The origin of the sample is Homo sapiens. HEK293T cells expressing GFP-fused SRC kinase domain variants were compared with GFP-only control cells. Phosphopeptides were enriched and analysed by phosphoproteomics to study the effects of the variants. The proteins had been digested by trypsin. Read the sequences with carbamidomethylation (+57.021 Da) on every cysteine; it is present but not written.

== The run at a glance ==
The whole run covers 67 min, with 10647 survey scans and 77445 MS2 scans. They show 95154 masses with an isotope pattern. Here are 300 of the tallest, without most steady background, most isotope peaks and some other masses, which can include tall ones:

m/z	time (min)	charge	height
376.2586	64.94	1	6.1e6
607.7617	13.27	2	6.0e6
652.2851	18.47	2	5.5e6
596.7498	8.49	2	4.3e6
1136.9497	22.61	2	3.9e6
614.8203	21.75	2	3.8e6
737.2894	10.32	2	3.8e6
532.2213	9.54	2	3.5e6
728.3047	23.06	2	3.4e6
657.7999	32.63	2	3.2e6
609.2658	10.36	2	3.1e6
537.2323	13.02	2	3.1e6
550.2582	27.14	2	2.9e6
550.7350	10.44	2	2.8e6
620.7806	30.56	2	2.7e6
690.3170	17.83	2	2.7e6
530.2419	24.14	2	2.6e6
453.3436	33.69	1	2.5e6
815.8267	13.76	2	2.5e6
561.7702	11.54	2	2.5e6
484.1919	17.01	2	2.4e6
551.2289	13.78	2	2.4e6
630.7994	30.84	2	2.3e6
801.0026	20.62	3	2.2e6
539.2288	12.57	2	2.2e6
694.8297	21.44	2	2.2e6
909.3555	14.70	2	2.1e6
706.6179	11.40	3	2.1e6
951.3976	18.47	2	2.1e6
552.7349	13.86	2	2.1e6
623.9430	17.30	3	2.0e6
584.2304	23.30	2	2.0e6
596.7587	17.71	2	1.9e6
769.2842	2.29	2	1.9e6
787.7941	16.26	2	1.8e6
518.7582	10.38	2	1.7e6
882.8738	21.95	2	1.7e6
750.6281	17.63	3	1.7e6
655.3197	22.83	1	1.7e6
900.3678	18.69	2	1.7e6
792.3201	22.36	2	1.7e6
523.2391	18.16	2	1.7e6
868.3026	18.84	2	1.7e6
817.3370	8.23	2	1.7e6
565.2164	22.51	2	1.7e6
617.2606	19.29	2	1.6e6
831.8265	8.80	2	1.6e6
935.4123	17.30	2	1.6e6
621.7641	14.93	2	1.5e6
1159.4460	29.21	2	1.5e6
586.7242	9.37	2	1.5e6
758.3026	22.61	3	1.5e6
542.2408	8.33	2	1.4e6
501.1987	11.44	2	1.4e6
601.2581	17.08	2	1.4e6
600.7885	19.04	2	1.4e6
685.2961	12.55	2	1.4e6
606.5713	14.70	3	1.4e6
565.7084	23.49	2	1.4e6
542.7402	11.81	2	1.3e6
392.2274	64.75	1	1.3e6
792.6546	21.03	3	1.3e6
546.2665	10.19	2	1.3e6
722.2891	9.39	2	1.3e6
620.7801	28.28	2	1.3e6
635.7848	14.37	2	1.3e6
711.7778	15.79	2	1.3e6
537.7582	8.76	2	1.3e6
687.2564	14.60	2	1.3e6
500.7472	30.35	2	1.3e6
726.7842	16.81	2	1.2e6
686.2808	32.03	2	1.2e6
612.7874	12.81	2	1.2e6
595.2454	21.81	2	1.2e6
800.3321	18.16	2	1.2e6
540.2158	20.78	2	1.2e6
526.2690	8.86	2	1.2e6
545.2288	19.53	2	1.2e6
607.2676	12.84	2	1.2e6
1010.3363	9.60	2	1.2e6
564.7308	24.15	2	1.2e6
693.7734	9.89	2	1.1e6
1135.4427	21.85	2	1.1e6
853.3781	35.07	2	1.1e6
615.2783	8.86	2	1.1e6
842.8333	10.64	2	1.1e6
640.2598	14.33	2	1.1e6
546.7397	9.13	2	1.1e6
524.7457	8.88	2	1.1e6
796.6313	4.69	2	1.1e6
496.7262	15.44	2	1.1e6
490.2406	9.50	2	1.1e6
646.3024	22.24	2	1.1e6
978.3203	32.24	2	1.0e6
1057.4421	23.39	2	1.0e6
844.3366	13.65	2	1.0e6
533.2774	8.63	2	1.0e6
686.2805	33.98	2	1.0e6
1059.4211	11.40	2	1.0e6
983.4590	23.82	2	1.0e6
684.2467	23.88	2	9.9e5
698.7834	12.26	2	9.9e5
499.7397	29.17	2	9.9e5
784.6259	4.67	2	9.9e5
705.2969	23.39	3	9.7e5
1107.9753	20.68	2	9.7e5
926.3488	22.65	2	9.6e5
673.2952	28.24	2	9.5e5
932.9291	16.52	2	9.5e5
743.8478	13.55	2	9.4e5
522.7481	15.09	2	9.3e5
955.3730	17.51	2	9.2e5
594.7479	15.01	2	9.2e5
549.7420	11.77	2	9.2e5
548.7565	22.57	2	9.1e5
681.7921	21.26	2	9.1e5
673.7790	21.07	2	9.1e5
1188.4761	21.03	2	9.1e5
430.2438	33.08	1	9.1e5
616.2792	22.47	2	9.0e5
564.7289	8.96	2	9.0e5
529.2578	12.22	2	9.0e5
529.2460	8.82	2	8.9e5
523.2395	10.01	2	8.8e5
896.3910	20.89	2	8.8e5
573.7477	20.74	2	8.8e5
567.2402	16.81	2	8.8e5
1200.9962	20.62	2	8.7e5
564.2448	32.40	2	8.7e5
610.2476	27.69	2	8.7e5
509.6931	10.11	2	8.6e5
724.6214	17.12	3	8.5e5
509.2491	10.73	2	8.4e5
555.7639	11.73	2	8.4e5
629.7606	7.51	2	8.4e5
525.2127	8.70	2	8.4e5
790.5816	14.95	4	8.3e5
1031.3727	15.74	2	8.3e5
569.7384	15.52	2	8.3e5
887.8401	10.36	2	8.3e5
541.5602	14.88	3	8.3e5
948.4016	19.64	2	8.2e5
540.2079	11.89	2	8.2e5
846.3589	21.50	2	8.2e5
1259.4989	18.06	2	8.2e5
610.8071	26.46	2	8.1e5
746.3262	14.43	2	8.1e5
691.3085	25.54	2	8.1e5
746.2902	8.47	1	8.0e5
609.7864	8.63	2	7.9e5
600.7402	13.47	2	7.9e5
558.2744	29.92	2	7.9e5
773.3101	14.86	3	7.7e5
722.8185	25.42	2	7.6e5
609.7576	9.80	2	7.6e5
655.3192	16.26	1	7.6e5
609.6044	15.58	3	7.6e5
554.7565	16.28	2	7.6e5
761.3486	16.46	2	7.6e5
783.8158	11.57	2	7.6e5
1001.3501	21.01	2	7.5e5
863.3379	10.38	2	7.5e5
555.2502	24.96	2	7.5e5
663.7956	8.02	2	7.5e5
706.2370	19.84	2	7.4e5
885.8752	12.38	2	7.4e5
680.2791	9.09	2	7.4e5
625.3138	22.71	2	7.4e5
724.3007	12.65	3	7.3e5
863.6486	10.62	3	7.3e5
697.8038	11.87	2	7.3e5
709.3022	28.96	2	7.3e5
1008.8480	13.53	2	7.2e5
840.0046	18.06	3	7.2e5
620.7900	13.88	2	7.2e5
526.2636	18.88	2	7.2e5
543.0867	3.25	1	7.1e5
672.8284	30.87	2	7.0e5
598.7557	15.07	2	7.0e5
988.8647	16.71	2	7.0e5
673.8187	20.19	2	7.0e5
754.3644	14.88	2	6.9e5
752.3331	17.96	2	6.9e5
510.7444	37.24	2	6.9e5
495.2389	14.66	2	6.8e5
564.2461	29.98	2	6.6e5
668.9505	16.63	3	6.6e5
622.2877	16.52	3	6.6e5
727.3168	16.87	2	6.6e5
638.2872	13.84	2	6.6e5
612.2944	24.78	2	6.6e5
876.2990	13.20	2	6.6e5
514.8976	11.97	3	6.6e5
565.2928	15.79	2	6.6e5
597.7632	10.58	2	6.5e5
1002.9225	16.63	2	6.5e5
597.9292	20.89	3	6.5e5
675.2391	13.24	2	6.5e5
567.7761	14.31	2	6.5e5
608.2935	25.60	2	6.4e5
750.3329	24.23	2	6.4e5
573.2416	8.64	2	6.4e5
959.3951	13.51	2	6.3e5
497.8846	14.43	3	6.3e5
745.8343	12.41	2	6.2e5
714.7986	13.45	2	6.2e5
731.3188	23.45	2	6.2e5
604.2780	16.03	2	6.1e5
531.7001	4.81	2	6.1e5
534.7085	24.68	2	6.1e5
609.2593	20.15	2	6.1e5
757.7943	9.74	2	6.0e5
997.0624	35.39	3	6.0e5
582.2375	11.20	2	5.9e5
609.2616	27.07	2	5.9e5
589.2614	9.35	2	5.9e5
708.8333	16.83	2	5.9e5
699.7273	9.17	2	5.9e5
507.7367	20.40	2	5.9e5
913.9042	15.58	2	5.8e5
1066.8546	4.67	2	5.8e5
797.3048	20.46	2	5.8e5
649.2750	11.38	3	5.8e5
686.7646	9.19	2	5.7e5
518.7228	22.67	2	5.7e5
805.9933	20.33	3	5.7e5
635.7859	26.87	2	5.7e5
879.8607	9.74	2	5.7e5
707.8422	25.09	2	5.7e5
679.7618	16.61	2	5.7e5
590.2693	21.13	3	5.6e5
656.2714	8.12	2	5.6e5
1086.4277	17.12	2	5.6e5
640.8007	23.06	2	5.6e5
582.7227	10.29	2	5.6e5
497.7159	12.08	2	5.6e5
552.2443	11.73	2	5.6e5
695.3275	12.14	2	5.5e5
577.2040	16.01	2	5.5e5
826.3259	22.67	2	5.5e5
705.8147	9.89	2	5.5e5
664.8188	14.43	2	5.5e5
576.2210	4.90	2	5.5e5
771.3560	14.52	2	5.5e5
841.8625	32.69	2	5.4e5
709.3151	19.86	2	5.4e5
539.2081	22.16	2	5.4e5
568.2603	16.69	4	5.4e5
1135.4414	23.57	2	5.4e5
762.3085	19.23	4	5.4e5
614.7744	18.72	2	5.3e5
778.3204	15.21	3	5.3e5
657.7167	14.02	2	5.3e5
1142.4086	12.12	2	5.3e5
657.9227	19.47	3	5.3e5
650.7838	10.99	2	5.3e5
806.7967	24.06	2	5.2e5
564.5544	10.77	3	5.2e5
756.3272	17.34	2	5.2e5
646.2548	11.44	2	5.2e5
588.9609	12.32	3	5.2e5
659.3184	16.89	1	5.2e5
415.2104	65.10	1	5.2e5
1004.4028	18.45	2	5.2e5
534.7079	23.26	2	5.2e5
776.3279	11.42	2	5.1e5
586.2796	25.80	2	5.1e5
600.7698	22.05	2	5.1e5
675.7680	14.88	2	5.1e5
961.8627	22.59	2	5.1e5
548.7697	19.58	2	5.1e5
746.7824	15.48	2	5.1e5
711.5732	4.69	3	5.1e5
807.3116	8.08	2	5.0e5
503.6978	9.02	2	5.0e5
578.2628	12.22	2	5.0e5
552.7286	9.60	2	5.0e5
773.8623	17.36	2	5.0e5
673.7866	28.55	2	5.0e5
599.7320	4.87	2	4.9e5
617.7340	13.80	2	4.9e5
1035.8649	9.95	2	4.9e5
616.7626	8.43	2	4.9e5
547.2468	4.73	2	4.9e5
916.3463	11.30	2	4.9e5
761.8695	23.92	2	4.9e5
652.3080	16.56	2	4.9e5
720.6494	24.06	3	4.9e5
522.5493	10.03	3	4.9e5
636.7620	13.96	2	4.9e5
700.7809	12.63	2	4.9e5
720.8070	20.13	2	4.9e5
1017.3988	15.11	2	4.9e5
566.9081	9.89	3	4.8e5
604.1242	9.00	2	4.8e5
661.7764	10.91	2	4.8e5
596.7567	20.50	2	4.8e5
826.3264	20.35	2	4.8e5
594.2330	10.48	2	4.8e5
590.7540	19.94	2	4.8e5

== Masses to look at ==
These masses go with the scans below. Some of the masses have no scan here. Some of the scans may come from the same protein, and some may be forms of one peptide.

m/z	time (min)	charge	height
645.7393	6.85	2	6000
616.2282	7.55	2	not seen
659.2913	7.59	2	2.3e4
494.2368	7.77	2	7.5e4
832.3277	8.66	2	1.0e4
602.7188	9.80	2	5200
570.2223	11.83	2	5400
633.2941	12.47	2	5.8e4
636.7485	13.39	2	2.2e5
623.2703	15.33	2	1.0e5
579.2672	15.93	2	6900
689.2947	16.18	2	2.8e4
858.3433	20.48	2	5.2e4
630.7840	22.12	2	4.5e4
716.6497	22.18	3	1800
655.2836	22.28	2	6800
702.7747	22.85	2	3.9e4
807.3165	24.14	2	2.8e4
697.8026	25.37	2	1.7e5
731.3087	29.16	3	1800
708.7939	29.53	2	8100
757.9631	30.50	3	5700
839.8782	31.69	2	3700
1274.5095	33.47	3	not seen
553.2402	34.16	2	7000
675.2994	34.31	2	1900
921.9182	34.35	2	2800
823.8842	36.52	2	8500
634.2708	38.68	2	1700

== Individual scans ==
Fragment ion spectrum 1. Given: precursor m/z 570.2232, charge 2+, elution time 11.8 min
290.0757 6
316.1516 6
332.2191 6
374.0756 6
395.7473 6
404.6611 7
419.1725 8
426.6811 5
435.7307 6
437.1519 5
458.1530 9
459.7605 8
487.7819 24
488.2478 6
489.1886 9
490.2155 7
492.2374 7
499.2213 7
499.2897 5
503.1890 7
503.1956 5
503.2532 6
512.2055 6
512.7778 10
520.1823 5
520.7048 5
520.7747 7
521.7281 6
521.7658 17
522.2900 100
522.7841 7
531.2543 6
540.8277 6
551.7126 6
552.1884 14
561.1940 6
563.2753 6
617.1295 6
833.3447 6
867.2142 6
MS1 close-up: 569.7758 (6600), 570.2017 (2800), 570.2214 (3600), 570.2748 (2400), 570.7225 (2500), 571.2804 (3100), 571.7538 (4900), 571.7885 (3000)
What each peak is:
ion	m/z
b(3)	437.1519
Call: FCEY(ph)ERR (60%)
Protein: Nucleolar MIF4G domain-containing protein 1 (NOM1, Q5C9Z4), if the peptide is right

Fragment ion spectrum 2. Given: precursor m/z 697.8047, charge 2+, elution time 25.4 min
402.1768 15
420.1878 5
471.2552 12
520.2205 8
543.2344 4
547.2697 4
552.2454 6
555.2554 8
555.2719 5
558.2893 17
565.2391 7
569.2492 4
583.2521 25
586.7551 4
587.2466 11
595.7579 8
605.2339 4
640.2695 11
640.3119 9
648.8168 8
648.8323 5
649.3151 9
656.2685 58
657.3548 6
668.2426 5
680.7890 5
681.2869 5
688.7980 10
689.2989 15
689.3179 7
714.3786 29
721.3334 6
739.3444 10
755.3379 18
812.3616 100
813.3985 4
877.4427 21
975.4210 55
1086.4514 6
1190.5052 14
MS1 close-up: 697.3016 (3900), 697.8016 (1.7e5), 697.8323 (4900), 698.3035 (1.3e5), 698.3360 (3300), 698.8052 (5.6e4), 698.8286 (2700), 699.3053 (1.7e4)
What each peak is:
ion	m/z
y(8)	812.3616
y(6)	656.2685
y(9)	975.4210
y(8)-H3PO4	714.3786
b(5)	583.2521
y(9)-H3PO4	877.4427
y(7)	755.3379
y(6)-H3PO4	558.2893
b(4)-H2O	402.1768
precursor-NH3²⁺	689.2989
y(11)	1190.5052
y(5)-H3PO4	471.2552
y(11)-NH3²⁺	587.2466
b(6)	640.2695
b(7)	739.3444
precursor-H2O²⁺	688.7980
precursor-H3PO4²⁺+i	649.3151
y(11)²⁺	595.7579
a(5)	555.2554
precursor-H3PO4²⁺	648.8168
b(5)-H2O	565.2391
y(7)-H3PO4	657.3548
b(7)-H2O	721.3334
y(10)²⁺	552.2454
y(10)-NH3	1086.4514
b(4)	420.1878
y(10)-H2O²⁺	543.2344
y(11)-H2O²⁺	586.7551
Call: GFSQYGVSGS(ph)PTK (85%) or GFSQYGVSGSPT(ph)K (10%)
The site of the modification is ambiguous.
Protein: GATOR2 complex protein MIOS (MIOS, Q9NXC5)

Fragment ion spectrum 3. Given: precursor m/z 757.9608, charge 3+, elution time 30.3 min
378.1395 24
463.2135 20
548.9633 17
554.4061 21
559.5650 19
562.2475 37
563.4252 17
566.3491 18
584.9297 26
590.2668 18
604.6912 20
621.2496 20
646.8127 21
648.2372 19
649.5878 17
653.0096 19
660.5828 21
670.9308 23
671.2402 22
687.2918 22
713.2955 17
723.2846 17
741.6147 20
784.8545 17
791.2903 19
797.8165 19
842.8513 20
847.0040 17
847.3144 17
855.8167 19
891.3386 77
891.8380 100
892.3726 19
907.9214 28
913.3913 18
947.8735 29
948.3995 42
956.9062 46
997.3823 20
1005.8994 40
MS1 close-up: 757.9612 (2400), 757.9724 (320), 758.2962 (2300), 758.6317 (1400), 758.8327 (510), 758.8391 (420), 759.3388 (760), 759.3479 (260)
What each peak is:
ion	m/z
y(14)²⁺+i	891.8380
y(14)²⁺	891.3386
b(5)	562.2475
y(15)²⁺	947.8735
y(10)-H3PO4²⁺	621.2496
y(13)²⁺	855.8167
y(12)²⁺	791.2903
Call: DFDIAEQNES(ph)SDEES(ph)LRK (35%) or DFDIAEQNESS(ph)DEES(ph)LRK (30%) or DFDIAEQNES(ph)S(ph)DEESLRK (20%)
The site of the modification is ambiguous.
Protein: DnaJ homolog subfamily C member 1 (DNAJC1, Q96KC8)

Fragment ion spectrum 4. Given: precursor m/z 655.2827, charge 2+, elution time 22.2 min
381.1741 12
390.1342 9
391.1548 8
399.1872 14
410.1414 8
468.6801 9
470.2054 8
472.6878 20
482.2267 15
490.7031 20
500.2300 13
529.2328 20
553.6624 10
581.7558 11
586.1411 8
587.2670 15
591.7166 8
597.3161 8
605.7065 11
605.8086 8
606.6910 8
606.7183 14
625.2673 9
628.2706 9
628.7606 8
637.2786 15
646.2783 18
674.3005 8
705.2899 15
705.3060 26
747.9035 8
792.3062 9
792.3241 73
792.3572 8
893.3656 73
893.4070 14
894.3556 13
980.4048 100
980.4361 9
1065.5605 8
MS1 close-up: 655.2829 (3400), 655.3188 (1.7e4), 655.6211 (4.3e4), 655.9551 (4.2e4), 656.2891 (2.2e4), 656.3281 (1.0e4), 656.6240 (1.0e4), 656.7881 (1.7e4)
What each peak is:
ion	m/z
y(8)	980.4048
y(6)	792.3241
y(7)	893.3656
y(8)²⁺	490.7031
precursor-H2O²⁺	646.2783
y(5)	705.2899
b(6)-H2O	587.2670
b(4)-H2O	399.1872
y(10)-H2O²⁺	581.7558
b(7)-H2O	674.3005
Call: ESLSTSSDLY(ph)K (90%)
Protein: Pumilio homolog 2 (PUM2, Q8TB72)

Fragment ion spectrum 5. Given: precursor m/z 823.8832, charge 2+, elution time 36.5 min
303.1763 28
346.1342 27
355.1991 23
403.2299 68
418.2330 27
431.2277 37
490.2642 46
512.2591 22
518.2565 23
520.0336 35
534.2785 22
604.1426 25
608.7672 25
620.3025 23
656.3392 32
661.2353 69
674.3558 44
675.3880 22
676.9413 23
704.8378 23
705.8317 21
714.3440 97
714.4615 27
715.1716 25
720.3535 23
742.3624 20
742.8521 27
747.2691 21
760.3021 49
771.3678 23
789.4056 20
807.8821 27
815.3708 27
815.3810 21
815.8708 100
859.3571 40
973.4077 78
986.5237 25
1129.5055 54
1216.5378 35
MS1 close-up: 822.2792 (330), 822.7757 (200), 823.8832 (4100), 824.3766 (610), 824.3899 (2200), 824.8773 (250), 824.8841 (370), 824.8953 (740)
What each peak is:
ion	m/z
y(7)	973.4077
y(4)	661.2353
a(4)	403.2299
y(9)	1129.5055
y(5)	760.3021
a(5)	490.2642
b(7)	674.3558
y(6)	859.3571
b(4)	431.2277
y(10)	1216.5378
b(7)-H2O	656.3392
y(2)	303.1763
precursor-NH3²⁺	815.3708
y(10)²⁺	608.7672
b(10)	986.5237
internal GPLS	355.1991
b(8)-NH3	771.3678
y(12)-H2O²⁺	704.8378
b(5)	518.2565
y(13)²⁺	742.3624
Call: YGPLSGVNVVY(ph)DQR (99%)
Protein: Transformer-2 protein homolog alpha (TRA2A, Q13595)

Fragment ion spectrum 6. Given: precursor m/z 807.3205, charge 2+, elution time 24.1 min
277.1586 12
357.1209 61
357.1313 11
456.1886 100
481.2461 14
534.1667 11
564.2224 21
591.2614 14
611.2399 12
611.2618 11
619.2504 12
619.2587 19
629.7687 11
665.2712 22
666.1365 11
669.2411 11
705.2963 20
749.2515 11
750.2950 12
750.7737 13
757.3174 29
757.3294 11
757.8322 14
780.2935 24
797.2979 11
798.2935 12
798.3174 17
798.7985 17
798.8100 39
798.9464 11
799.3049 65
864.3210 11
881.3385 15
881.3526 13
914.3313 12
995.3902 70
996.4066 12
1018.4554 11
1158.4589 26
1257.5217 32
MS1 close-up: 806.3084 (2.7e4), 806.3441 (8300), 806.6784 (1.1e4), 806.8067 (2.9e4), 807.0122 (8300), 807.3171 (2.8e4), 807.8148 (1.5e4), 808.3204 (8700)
What each peak is:
ion	m/z
b(3)	456.1886
y(8)	995.3902
precursor-NH3²⁺+i	799.3049
b(2)	357.1209
precursor-NH3²⁺	798.8100
y(10)	1257.5217
y(9)	1158.4589
y(6)	780.2935
y(5)	665.2712
y(4)	564.2224
precursor-H2O²⁺	798.3174
y(7)	881.3385
a(4)	591.2614
y(11)²⁺	750.7737
b(4)	619.2504
y(7)-NH3	864.3210
Call: LY(ph)VYNTDTDNCR (99%)
Protein: Golgi reassembly-stacking protein 2 (GORASP2, Q9H8Y8)

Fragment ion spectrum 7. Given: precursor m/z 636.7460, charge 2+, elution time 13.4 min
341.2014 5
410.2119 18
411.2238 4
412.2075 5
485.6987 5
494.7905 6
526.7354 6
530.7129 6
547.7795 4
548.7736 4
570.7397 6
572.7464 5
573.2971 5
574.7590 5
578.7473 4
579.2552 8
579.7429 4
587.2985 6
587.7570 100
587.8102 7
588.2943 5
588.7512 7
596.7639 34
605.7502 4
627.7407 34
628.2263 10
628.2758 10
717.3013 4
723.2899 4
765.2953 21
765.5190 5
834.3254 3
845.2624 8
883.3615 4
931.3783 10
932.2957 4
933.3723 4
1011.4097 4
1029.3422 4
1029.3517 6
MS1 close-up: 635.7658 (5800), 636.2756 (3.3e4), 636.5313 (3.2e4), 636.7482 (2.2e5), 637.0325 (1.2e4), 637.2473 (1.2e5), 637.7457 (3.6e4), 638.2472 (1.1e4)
What each peak is:
ion	m/z
precursor-H3PO4²⁺	587.7570
precursor-H2O²⁺	627.7407
y(5)	765.2953
b(4)-H3PO4	410.2119
y(7)-H3PO4	931.3783
precursor-NH3²⁺	628.2263
y(7)	1029.3517
y(6)	932.2957
y(6)-H3PO4	834.3254
Call: RSPS(ph)PYY(ph)SR (45%) or RSPS(ph)PY(ph)YSR (30%)
The site of the modification is ambiguous.
Protein: Transformer-2 protein homolog alpha (TRA2A, Q13595) (or a close relative), if the peptide is right

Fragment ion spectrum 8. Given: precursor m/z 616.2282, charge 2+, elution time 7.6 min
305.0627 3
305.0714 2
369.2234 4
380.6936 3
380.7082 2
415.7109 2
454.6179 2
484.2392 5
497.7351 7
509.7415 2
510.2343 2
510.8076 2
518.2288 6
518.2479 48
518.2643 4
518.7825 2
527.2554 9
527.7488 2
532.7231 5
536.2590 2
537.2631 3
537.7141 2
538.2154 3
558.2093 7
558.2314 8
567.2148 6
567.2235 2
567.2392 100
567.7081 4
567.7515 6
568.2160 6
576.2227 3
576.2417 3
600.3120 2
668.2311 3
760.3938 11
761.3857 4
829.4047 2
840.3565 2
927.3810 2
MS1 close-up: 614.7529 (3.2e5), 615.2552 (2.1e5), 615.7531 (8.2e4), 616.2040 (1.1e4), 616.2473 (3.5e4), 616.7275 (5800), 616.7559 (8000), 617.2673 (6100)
What each peak is:
ion	m/z
precursor-H3PO4²⁺	567.2392
y(8)²⁺	532.7231
y(6)²⁺	380.6936
b(2)	305.0627
y(7)-H3PO4	829.4047
y(7)	927.3810
Call: S(ph)HS(ph)PMSNRR (85%) or S(ph)HSPMS(ph)NRR (5%)
The site of the modification is ambiguous.
Protein: Transformer-2 protein homolog alpha (TRA2A, Q13595)

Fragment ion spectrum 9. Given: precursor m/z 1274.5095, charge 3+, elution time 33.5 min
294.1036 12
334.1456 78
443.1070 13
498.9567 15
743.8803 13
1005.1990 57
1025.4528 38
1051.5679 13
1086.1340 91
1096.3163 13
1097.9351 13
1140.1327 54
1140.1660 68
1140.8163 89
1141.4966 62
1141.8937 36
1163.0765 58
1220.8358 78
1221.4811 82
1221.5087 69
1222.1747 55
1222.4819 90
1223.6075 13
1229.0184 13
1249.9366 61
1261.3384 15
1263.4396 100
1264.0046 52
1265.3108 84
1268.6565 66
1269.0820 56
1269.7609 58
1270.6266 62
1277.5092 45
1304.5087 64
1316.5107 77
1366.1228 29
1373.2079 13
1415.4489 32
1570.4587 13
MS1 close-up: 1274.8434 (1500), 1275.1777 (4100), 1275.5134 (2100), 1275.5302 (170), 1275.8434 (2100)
What each peak is: no ion series assigned
Call: unknown

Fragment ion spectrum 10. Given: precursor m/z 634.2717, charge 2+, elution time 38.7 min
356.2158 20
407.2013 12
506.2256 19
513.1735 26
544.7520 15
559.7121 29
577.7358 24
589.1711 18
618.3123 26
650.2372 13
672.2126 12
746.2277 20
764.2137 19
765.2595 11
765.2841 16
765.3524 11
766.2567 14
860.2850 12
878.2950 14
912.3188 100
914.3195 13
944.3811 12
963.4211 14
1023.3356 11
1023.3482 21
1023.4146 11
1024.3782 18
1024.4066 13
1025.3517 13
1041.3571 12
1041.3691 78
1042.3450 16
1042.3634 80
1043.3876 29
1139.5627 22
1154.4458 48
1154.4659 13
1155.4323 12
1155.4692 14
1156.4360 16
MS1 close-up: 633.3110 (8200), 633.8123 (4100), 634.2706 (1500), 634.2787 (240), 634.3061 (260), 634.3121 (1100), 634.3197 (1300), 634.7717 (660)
What each peak is:
ion	m/z
y(6)	912.3188
y(7)+i	1042.3634
y(7)	1041.3691
y(8)	1154.4458
b(5)	618.3123
y(8)²⁺	577.7358
y(7)-H2O	1023.3482
b(3)	356.2158
y(4)	650.2372
y(3)	407.2013
y(5)	765.2595
Call: ILEFDY(ph)EMK (99%)
Protein: Sister chromatid cohesion protein DCC1 (DSCC1, Q9BVC3)

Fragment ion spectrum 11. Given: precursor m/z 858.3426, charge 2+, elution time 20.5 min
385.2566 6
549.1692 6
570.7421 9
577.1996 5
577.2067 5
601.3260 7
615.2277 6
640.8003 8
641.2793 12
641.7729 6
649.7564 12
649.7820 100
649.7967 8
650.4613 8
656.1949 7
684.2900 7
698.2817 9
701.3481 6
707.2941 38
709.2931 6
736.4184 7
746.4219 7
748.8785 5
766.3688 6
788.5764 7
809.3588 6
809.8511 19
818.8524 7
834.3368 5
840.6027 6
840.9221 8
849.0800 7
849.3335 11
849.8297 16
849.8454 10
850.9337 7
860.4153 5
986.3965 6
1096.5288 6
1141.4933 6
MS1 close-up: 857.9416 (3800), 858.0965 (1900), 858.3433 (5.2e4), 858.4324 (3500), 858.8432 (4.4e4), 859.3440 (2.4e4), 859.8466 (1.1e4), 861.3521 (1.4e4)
What each peak is: no ion series assigned
Call: unknown

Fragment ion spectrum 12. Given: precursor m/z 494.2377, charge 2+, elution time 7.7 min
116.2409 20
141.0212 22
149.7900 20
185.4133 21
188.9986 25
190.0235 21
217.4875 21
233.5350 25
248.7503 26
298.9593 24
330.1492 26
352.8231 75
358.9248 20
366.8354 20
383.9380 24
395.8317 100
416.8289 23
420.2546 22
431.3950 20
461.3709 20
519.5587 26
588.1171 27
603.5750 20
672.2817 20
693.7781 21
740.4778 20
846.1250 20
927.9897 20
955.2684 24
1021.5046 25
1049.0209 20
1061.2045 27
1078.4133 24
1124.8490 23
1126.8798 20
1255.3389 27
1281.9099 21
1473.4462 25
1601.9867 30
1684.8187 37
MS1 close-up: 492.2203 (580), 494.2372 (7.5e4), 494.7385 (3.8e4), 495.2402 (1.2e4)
What each peak is: no ion series assigned
Call: VEQMSTHR (50%)
Protein: Isoform 2 of Plexin-A2 (PLXNA2, O75051-2), if the peptide is right

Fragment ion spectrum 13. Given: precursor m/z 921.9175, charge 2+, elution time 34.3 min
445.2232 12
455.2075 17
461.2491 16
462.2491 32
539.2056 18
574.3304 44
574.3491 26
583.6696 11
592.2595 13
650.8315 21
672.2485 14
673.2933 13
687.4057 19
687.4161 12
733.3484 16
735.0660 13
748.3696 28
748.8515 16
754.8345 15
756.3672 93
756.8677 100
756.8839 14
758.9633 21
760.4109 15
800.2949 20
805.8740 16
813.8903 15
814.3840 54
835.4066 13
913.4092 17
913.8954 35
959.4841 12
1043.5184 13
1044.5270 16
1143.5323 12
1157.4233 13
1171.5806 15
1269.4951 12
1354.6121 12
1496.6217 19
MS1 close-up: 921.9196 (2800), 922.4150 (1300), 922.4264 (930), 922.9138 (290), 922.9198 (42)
What each peak is:
ion	m/z
y(12)²⁺+i	756.8677
y(12)²⁺	756.3672
y(5)	574.3304
b(7)	800.2949
b(12)	1496.6217
precursor-NH3²⁺	913.4092
y(8)+i	1044.5270
y(4)	461.2491
y(13)²⁺	813.8903
y(9)	1171.5806
b(6)	672.2485
y(8)	1043.5184
y(6)	687.4161
b(10)	1269.4951
Call: SEDPDQQY(ph)LILNTAR (99%)
Protein: Vacuolar protein sorting-associated protein 35 (VPS35, Q96QK1)

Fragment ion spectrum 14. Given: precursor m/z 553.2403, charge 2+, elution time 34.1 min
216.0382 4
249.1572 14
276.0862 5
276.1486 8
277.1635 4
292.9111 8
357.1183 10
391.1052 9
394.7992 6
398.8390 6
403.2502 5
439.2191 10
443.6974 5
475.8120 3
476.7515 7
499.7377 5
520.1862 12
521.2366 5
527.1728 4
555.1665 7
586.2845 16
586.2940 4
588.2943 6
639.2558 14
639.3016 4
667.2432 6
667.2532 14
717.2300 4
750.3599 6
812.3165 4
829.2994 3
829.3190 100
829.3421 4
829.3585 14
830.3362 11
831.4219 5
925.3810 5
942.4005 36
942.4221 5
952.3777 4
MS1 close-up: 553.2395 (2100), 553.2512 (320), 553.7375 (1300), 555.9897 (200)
What each peak is:
ion	m/z
y(5)	829.3190
y(6)	942.4005
y(4)	586.2845
b(4)	667.2532
a(2)	249.1572
a(4)	639.2558
b(3)	520.1862
y(3)	439.2191
internal IY(ph)	357.1183
internal Y(ph)F	391.1052
y(6)-NH3	925.3810
Call: YIY(ph)FYEK (98%)
Protein: Vacuolar protein sorting-associated protein 35 (VPS35, Q96QK1)

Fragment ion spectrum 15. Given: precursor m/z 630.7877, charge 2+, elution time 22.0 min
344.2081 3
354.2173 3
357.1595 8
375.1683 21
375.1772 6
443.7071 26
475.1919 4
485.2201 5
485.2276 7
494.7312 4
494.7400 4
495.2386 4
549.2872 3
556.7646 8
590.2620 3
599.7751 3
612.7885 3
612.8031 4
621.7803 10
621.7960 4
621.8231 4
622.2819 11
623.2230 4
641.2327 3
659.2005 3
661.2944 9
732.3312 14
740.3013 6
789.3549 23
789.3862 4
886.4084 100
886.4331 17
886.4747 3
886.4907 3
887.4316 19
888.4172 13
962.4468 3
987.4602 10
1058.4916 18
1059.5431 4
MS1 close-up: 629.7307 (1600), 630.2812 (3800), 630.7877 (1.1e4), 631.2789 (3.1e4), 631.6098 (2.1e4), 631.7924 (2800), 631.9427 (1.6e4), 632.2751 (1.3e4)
What each peak is:
ion	m/z
y(8)	886.4084
y(8)²⁺	443.7071
y(7)	789.3549
b(4)	375.1683
y(10)	1058.4916
y(6)	732.3312
precursor-NH3²⁺	622.2819
precursor-H2O²⁺	621.7803
y(9)	987.4602
y(5)	661.2944
b(4)-H2O	357.1595
y(9)-H2O²⁺	485.2276
y(4)	590.2620
internal PGAATY(ph)	641.2327
Call: MAATPGAATY(ph)VK (99%)
Protein: BRCA2-interacting transcriptional repressor EMSY (EMSY, Q7Z589)

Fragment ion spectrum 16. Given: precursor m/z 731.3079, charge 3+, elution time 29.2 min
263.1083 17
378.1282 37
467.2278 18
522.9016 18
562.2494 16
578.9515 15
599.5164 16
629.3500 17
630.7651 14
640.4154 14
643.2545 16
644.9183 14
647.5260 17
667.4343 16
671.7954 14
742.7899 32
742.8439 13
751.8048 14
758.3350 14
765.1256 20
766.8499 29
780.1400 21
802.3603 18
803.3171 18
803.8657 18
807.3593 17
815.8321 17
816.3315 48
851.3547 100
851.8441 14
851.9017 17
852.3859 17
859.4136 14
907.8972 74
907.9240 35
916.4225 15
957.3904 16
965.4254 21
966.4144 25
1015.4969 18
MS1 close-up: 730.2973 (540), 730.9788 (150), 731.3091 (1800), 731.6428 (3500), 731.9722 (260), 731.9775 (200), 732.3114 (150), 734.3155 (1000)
What each peak is:
ion	m/z
y(14)²⁺	851.3547
y(15)²⁺	907.8972
b(3)	378.1282
y(12)-NH3²⁺	742.7899
y(13)-H3PO4²⁺	766.8499
y(16)²⁺	965.4254
y(14)-H3PO4²⁺	802.3603
y(13)²⁺	815.8321
b(5)	562.2494
y(16)-H3PO4²⁺	916.4225
Call: DFDIAEQNESSDEES(ph)LRK (30%) or DFDIAEQNESS(ph)DEESLRK (15%) or DFDIAEQNES(ph)SDEESLRK (10%)
The site of the modification is ambiguous.
Protein: DnaJ homolog subfamily C member 1 (DNAJC1, Q96KC8), if the peptide is right

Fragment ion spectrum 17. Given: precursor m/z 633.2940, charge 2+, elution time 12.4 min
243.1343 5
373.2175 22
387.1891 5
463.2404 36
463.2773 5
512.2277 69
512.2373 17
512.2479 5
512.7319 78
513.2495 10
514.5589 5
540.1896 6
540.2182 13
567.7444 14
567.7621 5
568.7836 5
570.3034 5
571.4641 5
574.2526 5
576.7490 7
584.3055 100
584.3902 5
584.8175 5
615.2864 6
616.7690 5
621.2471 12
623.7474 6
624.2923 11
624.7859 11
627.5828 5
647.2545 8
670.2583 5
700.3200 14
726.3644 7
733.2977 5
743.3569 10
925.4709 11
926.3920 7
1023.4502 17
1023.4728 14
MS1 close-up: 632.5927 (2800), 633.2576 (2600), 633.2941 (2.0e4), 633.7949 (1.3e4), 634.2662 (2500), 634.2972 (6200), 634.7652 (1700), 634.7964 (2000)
What each peak is:
ion	m/z
precursor-H3PO4²⁺	584.3055
y(8)²⁺+i	512.7319
y(8)²⁺	512.2277
y(8)-H3PO4²⁺	463.2404
y(3)	373.2175
y(8)	1023.4502
y(6)-H3PO4	700.3200
y(9)-H2O²⁺	567.7444
y(4)	540.2182
precursor-H2O²⁺	624.2923
precursor-NH3²⁺	624.7859
y(8)-H3PO4	925.4709
b(6)	726.3644
y(7)	926.3920
y(9)²⁺	576.7490
b(2)	243.1343
internal KEE	387.1891
Call: LEPKEES(ph)PTR (99%)
Protein: NAD-dependent protein deacylase sirtuin-6 (SIRT6, Q8N6T7)

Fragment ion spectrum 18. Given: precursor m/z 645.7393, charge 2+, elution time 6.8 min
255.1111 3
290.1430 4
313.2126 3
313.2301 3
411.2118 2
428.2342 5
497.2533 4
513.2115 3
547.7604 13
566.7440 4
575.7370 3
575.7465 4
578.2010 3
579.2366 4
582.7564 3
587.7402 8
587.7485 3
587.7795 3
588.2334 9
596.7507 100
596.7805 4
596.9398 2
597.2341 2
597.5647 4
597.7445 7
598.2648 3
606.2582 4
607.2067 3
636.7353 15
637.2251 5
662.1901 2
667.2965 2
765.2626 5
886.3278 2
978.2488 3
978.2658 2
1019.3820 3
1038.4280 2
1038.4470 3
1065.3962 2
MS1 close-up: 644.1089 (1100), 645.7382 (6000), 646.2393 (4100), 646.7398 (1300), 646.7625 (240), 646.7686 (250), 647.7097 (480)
What each peak is:
ion	m/z
precursor-H3PO4²⁺	596.7507
precursor-H2O²⁺	636.7353
y(5)-H3PO4	765.2626
precursor-NH3²⁺	637.2251
b(3)	428.2342
b(4)-H3PO4	497.2533
y(2)	290.1430
b(2)	313.2126
b(4)-NH3	578.2010
y(6)	978.2658
b(3)-NH3	411.2118
Call: RRDS(ph)YY(ph)DR (75%) or RRDS(ph)Y(ph)YDR (15%)
The site of the modification is ambiguous.
Protein: Transformer-2 protein homolog alpha (TRA2A, Q13595)

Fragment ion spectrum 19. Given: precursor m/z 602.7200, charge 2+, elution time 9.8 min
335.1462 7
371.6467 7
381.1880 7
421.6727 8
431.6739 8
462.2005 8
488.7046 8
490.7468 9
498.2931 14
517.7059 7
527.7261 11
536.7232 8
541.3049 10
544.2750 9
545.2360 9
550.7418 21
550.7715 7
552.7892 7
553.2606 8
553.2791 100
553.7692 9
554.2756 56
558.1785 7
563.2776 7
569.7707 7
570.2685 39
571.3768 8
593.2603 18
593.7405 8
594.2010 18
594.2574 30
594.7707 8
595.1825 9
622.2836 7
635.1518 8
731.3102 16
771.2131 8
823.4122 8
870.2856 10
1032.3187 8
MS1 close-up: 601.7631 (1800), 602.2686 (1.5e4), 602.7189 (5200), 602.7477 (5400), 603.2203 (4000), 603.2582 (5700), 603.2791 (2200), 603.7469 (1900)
What each peak is:
ion	m/z
precursor-NH3²⁺	594.2010
y(5)	731.3102
b(6)	870.2856
b(5)	771.2131
y(6)-H2O²⁺	421.6727
y(2)	335.1462
Call: TY(ph)ECHVCR (70%) or T(ph)YECHVCR (15%)
The site of the modification is ambiguous.
Protein: Zinc finger protein 197 (ZNF197, O14709)

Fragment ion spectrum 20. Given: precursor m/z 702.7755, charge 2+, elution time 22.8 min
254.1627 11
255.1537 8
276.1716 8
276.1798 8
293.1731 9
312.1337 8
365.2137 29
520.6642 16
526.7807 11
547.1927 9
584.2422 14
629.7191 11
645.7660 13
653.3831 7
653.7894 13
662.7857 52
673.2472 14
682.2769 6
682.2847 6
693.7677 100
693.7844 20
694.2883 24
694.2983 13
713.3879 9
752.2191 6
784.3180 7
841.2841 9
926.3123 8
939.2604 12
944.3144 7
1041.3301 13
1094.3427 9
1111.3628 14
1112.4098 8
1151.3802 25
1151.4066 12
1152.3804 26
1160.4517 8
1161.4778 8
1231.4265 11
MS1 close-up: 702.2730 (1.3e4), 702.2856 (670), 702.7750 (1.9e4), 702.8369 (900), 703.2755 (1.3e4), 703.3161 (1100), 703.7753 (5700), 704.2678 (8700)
What each peak is:
ion	m/z
precursor-H2O²⁺	693.7677
y(3)	365.2137
y(9)+i	1152.3804
y(9)	1151.3802
b(8)²⁺	520.6642
b(9)	1111.3628
precursor-H3PO4²⁺	653.7894
y(10)-NH3	1231.4265
b(2)	254.1627
b(10)²⁺	629.7191
b(3)-H2O	293.1731
y(8)	1094.3427
y(2)-H2O	276.1716
b(6)	682.2769
Call: RPGY(ph)GAY(ph)DAFK (99%)
Protein: Eukaryotic translation initiation factor 2 subunit 1 (EIF2S1, P05198)

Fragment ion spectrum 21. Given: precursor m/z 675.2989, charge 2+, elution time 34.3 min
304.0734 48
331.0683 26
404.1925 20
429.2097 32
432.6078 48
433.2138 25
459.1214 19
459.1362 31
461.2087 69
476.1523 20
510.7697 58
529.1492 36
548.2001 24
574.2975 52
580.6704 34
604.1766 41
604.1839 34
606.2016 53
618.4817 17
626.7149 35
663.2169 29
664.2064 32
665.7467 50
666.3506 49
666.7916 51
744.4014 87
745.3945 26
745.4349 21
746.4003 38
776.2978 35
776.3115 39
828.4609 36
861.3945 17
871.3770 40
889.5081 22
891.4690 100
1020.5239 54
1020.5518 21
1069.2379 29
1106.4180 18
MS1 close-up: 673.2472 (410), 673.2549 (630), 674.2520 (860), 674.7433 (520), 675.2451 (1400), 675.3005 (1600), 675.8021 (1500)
What each peak is:
ion	m/z
y(8)	891.4690
y(7)	744.4014
y(4)	461.2087
b(4)	606.2016
y(5)	574.2975
precursor-NH3²⁺	666.7916
b(7)-H2O	871.3770
b(6)	776.2978
b(5)	663.2169
b(2)	331.0683
y(3)	404.1925
b(3)	459.1214
Call: SY(ph)QFGIIGNDR (98%)
Protein: 182 kDa tankyrase-1-binding protein (TNKS1BP1, Q9C0C2)

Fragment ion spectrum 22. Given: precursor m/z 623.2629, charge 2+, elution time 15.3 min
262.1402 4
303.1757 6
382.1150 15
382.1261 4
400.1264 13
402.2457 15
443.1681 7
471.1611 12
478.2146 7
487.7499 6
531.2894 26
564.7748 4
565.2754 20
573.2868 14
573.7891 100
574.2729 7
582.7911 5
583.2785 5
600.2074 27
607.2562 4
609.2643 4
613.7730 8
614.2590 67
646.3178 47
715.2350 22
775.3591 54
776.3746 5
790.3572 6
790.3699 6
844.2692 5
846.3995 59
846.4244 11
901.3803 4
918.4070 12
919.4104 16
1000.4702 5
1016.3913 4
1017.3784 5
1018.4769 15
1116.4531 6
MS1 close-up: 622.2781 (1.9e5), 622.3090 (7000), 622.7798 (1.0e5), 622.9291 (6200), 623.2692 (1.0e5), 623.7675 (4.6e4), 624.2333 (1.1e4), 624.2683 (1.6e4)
What each peak is: no ion series assigned
Call: not identified

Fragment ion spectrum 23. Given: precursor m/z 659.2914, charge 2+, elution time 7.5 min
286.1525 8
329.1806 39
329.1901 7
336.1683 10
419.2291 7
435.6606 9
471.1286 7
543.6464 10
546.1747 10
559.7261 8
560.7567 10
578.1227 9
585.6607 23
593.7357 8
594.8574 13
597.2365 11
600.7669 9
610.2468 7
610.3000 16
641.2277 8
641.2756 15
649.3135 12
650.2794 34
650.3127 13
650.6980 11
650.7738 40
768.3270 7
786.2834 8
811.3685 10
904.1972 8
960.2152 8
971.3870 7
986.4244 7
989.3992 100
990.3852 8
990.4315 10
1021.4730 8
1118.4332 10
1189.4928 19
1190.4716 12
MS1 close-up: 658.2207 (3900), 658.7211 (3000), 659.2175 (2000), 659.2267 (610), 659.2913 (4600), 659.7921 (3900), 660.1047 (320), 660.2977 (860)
What each peak is:
ion	m/z
y(8)	989.3992
precursor-NH3²⁺	650.7738
b(3)	329.1806
precursor-H2O²⁺	650.2794
y(10)	1189.4928
precursor-H3PO4²⁺	610.3000
y(6)	649.3135
y(9)	1118.4332
y(9)²⁺	559.7261
y(8)-H2O	971.3870
y(4)	419.2291
Call: KAEPY(ph)ETSQGK (99%)
Protein: Isoform 3 of Serine/threonine-protein kinase tousled-like 2 (TLK2, Q86UE8-3) (or a close relative)

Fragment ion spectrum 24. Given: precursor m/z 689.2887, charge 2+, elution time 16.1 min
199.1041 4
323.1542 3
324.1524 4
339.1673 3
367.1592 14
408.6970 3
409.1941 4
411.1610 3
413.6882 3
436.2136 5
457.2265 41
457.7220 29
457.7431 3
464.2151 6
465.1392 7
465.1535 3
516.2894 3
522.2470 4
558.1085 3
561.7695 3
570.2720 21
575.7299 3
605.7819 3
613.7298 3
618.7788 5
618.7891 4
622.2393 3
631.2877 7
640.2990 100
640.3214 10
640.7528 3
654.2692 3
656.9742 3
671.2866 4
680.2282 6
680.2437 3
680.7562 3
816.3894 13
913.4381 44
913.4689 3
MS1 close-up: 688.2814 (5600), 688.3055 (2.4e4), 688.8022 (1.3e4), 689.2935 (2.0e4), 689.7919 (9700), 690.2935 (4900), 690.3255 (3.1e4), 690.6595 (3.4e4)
What each peak is:
ion	m/z
precursor-H3PO4²⁺	640.2990
y(9)	913.4381
y(9)²⁺	457.2265
y(11)²⁺	570.2720
b(4)-H3PO4	367.1592
y(8)	816.3894
b(4)	465.1392
b(5)-H3PO4	464.2151
y(4)	436.2136
y(8)²⁺	408.6970
Call: AS(ph)PEPPGPESSSR (90%)
Protein: 182 kDa tankyrase-1-binding protein (TNKS1BP1, Q9C0C2)

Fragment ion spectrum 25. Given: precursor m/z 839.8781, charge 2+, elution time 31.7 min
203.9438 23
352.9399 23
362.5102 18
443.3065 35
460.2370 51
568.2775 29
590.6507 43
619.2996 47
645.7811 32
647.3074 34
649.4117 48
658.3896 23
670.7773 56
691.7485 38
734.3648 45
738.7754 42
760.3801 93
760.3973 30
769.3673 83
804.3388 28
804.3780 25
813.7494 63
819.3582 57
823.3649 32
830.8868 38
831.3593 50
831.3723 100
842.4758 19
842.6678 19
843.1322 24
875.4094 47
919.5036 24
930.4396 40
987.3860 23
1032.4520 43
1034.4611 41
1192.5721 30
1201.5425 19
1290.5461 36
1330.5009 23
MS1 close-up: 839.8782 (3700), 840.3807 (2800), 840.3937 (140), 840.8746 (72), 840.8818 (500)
What each peak is:
ion	m/z
b(7)	760.3801
precursor-NH3²⁺	831.3593
b(8)	875.4094
y(7)	1032.4520
precursor-H2O²⁺	830.8868
y(9)	1290.5461
b(6)	647.3074
y(9)²⁺	645.7811
y(5)	804.3388
b(11)-H2O	1330.5009
Call: AAVFEEIDTY(ph)ERR (90%)
Protein: Enhancer of mRNA-decapping protein 3 (EDC3, Q96F86)

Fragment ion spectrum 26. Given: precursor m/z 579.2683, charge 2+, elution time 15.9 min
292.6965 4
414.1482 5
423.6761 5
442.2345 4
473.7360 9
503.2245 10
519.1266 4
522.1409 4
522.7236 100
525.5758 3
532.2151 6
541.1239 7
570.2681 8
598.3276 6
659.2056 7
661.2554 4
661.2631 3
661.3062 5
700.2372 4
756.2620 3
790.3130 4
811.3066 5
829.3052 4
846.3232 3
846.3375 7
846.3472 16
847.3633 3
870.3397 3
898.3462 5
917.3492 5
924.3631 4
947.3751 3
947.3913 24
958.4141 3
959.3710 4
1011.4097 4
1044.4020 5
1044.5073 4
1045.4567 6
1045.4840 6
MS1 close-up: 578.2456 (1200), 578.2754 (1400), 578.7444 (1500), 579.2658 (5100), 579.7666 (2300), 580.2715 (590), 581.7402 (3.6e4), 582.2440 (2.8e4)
What each peak is:
ion	m/z
y(9)²⁺	522.7236
y(8)	947.3913
precursor-H2O²⁺	570.2681
y(7)	846.3375
y(4)	532.2151
y(7)²⁺	423.6761
b(9)	1011.4097
y(7)-NH3	829.3052
internal PTGQEY(ph)	756.2620
y(5)	661.2631
Call: IPTGQEY(ph)AAK (99%)
Protein: Calcium/calmodulin-dependent protein kinase type II subunit delta (CAMK2D, Q13557)

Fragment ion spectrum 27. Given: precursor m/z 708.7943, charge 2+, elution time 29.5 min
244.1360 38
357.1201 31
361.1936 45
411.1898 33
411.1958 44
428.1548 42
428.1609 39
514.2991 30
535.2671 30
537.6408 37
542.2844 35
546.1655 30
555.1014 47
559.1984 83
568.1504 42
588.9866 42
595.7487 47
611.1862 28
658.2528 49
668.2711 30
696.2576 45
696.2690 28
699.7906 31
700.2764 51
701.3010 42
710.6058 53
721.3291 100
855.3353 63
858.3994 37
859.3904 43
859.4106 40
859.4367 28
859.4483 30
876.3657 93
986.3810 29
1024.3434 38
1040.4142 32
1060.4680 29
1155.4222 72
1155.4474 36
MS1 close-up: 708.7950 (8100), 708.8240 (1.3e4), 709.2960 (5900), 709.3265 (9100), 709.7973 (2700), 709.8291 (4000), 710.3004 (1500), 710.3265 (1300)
What each peak is:
ion	m/z
y(6)	721.3291
b(4)	559.1984
b(9)	1155.4222
precursor-NH3²⁺	700.2764
b(5)	696.2576
b(3)	428.1609
y(2)-H2O	244.1360
y(7)	858.3994
b(8)	1040.4142
precursor-H2O²⁺	699.7906
b(2)	357.1201
y(9)	1060.4680
Call: IY(ph)AMHWGTDSR (99%)
Protein: Guanine nucleotide-binding protein G(I)/G(S)/G(T) subunit beta-1 (GNB1, P62873) (or a close relative)

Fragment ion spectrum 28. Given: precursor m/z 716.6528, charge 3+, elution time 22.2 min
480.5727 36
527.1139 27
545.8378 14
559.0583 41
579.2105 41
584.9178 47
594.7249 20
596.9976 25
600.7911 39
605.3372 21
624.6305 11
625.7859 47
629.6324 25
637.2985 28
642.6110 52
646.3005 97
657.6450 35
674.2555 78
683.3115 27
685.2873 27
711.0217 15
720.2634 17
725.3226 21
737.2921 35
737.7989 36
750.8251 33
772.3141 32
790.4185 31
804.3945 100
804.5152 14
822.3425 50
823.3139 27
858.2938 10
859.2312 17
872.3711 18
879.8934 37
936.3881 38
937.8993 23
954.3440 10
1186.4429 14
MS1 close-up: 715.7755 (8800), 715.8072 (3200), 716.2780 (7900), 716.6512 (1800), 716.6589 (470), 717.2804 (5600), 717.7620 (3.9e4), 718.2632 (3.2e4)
What each peak is:
ion	m/z
y(17)²⁺	936.3881
y(14)²⁺	772.3141
y(7)	823.3139
b(5)	605.3372
y(7)-H3PO4	725.3226
y(10)	1186.4429
Call: YLTQVATGQPHEGSS(ph)YSSR (25%) or YLTQVATGQPHEGSSYS(ph)SR (10%) or YLTQVATGQPHEGS(ph)SYSSR (10%) or YLTQVATGQPHEGSSYSS(ph)R (10%)
The site of the modification is ambiguous.
Protein: Mediator of RNA polymerase II transcription subunit 11 (MED11, Q9P086), if the peptide is right

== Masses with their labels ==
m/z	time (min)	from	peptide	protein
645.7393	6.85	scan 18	RRDS(ph)YY(ph)DR (site uncertain)	TRA2A
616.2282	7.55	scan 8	S(ph)HS(ph)PMSNRR (site uncertain)	TRA2A
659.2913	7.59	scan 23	KAEPY(ph)ETSQGK	TLK2 (or a close relative)
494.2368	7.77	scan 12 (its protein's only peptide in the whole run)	VEQMSTHR (uncertain)	PLXNA2, if the peptide is right (rests on one peptide)
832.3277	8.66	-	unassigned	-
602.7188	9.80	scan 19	TY(ph)ECHVCR (site uncertain)	ZNF197
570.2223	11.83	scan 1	FCEY(ph)ERR (uncertain)	NOM1, if the peptide is right
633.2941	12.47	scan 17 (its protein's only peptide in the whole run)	LEPKEES(ph)PTR	SIRT6 (rests on one peptide)
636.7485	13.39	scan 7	RSPS(ph)PYY(ph)SR (only a guess)	TRA2A (or a close relative), if the peptide is right
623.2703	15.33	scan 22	unassigned	-
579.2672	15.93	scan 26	IPTGQEY(ph)AAK	CAMK2D
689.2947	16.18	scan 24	AS(ph)PEPPGPESSSR	TNKS1BP1
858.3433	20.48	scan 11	unassigned	-
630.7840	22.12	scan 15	MAATPGAATY(ph)VK	EMSY
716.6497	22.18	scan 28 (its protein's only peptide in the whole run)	YLTQVATGQPHEGSS(ph)YSSR (only a guess)	MED11, if the peptide is right (rests on one peptide)
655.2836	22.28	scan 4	ESLSTSSDLY(ph)K	PUM2
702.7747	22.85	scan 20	RPGY(ph)GAY(ph)DAFK	EIF2S1
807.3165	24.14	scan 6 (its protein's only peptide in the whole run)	LY(ph)VYNTDTDNCR	GORASP2 (rests on one peptide)
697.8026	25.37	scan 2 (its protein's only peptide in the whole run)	GFSQYGVSGS(ph)PTK (site uncertain)	MIOS (rests on one peptide)
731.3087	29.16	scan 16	DFDIAEQNESSDEES(ph)LRK (only a guess)	DNAJC1, if the peptide is right
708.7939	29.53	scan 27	IY(ph)AMHWGTDSR	GNB1 (or a close relative)
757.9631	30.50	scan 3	DFDIAEQNES(ph)SDEES(ph)LRK (site uncertain)	DNAJC1
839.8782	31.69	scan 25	AAVFEEIDTY(ph)ERR	EDC3
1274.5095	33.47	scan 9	unassigned	-
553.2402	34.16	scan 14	YIY(ph)FYEK	VPS35
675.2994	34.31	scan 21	SY(ph)QFGIIGNDR	TNKS1BP1
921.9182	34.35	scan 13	SEDPDQQY(ph)LILNTAR	VPS35
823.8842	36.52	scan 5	YGPLSGVNVVY(ph)DQR	TRA2A
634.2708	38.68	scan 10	ILEFDY(ph)EMK	DSCC1

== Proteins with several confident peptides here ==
- Scans 5, 8 and 18: 3 peptides of Transformer-2 protein homolog alpha (TRA2A, Q13595). These scans cover residues 98-106, 142-155 and 233-240 of its 282 residues. Scan 7 may belong here too.
- Scans 13 and 14: 2 peptides of Vacuolar protein sorting-associated protein 35 (VPS35, Q96QK1). These scans cover residues 500-514 and 727-733 of its 796 residues.
- Scans 21 and 24: 2 peptides of 182 kDa tankyrase-1-binding protein (TNKS1BP1, Q9C0C2). These scans cover residues 671-683 and 1121-1131 of its 1729 residues.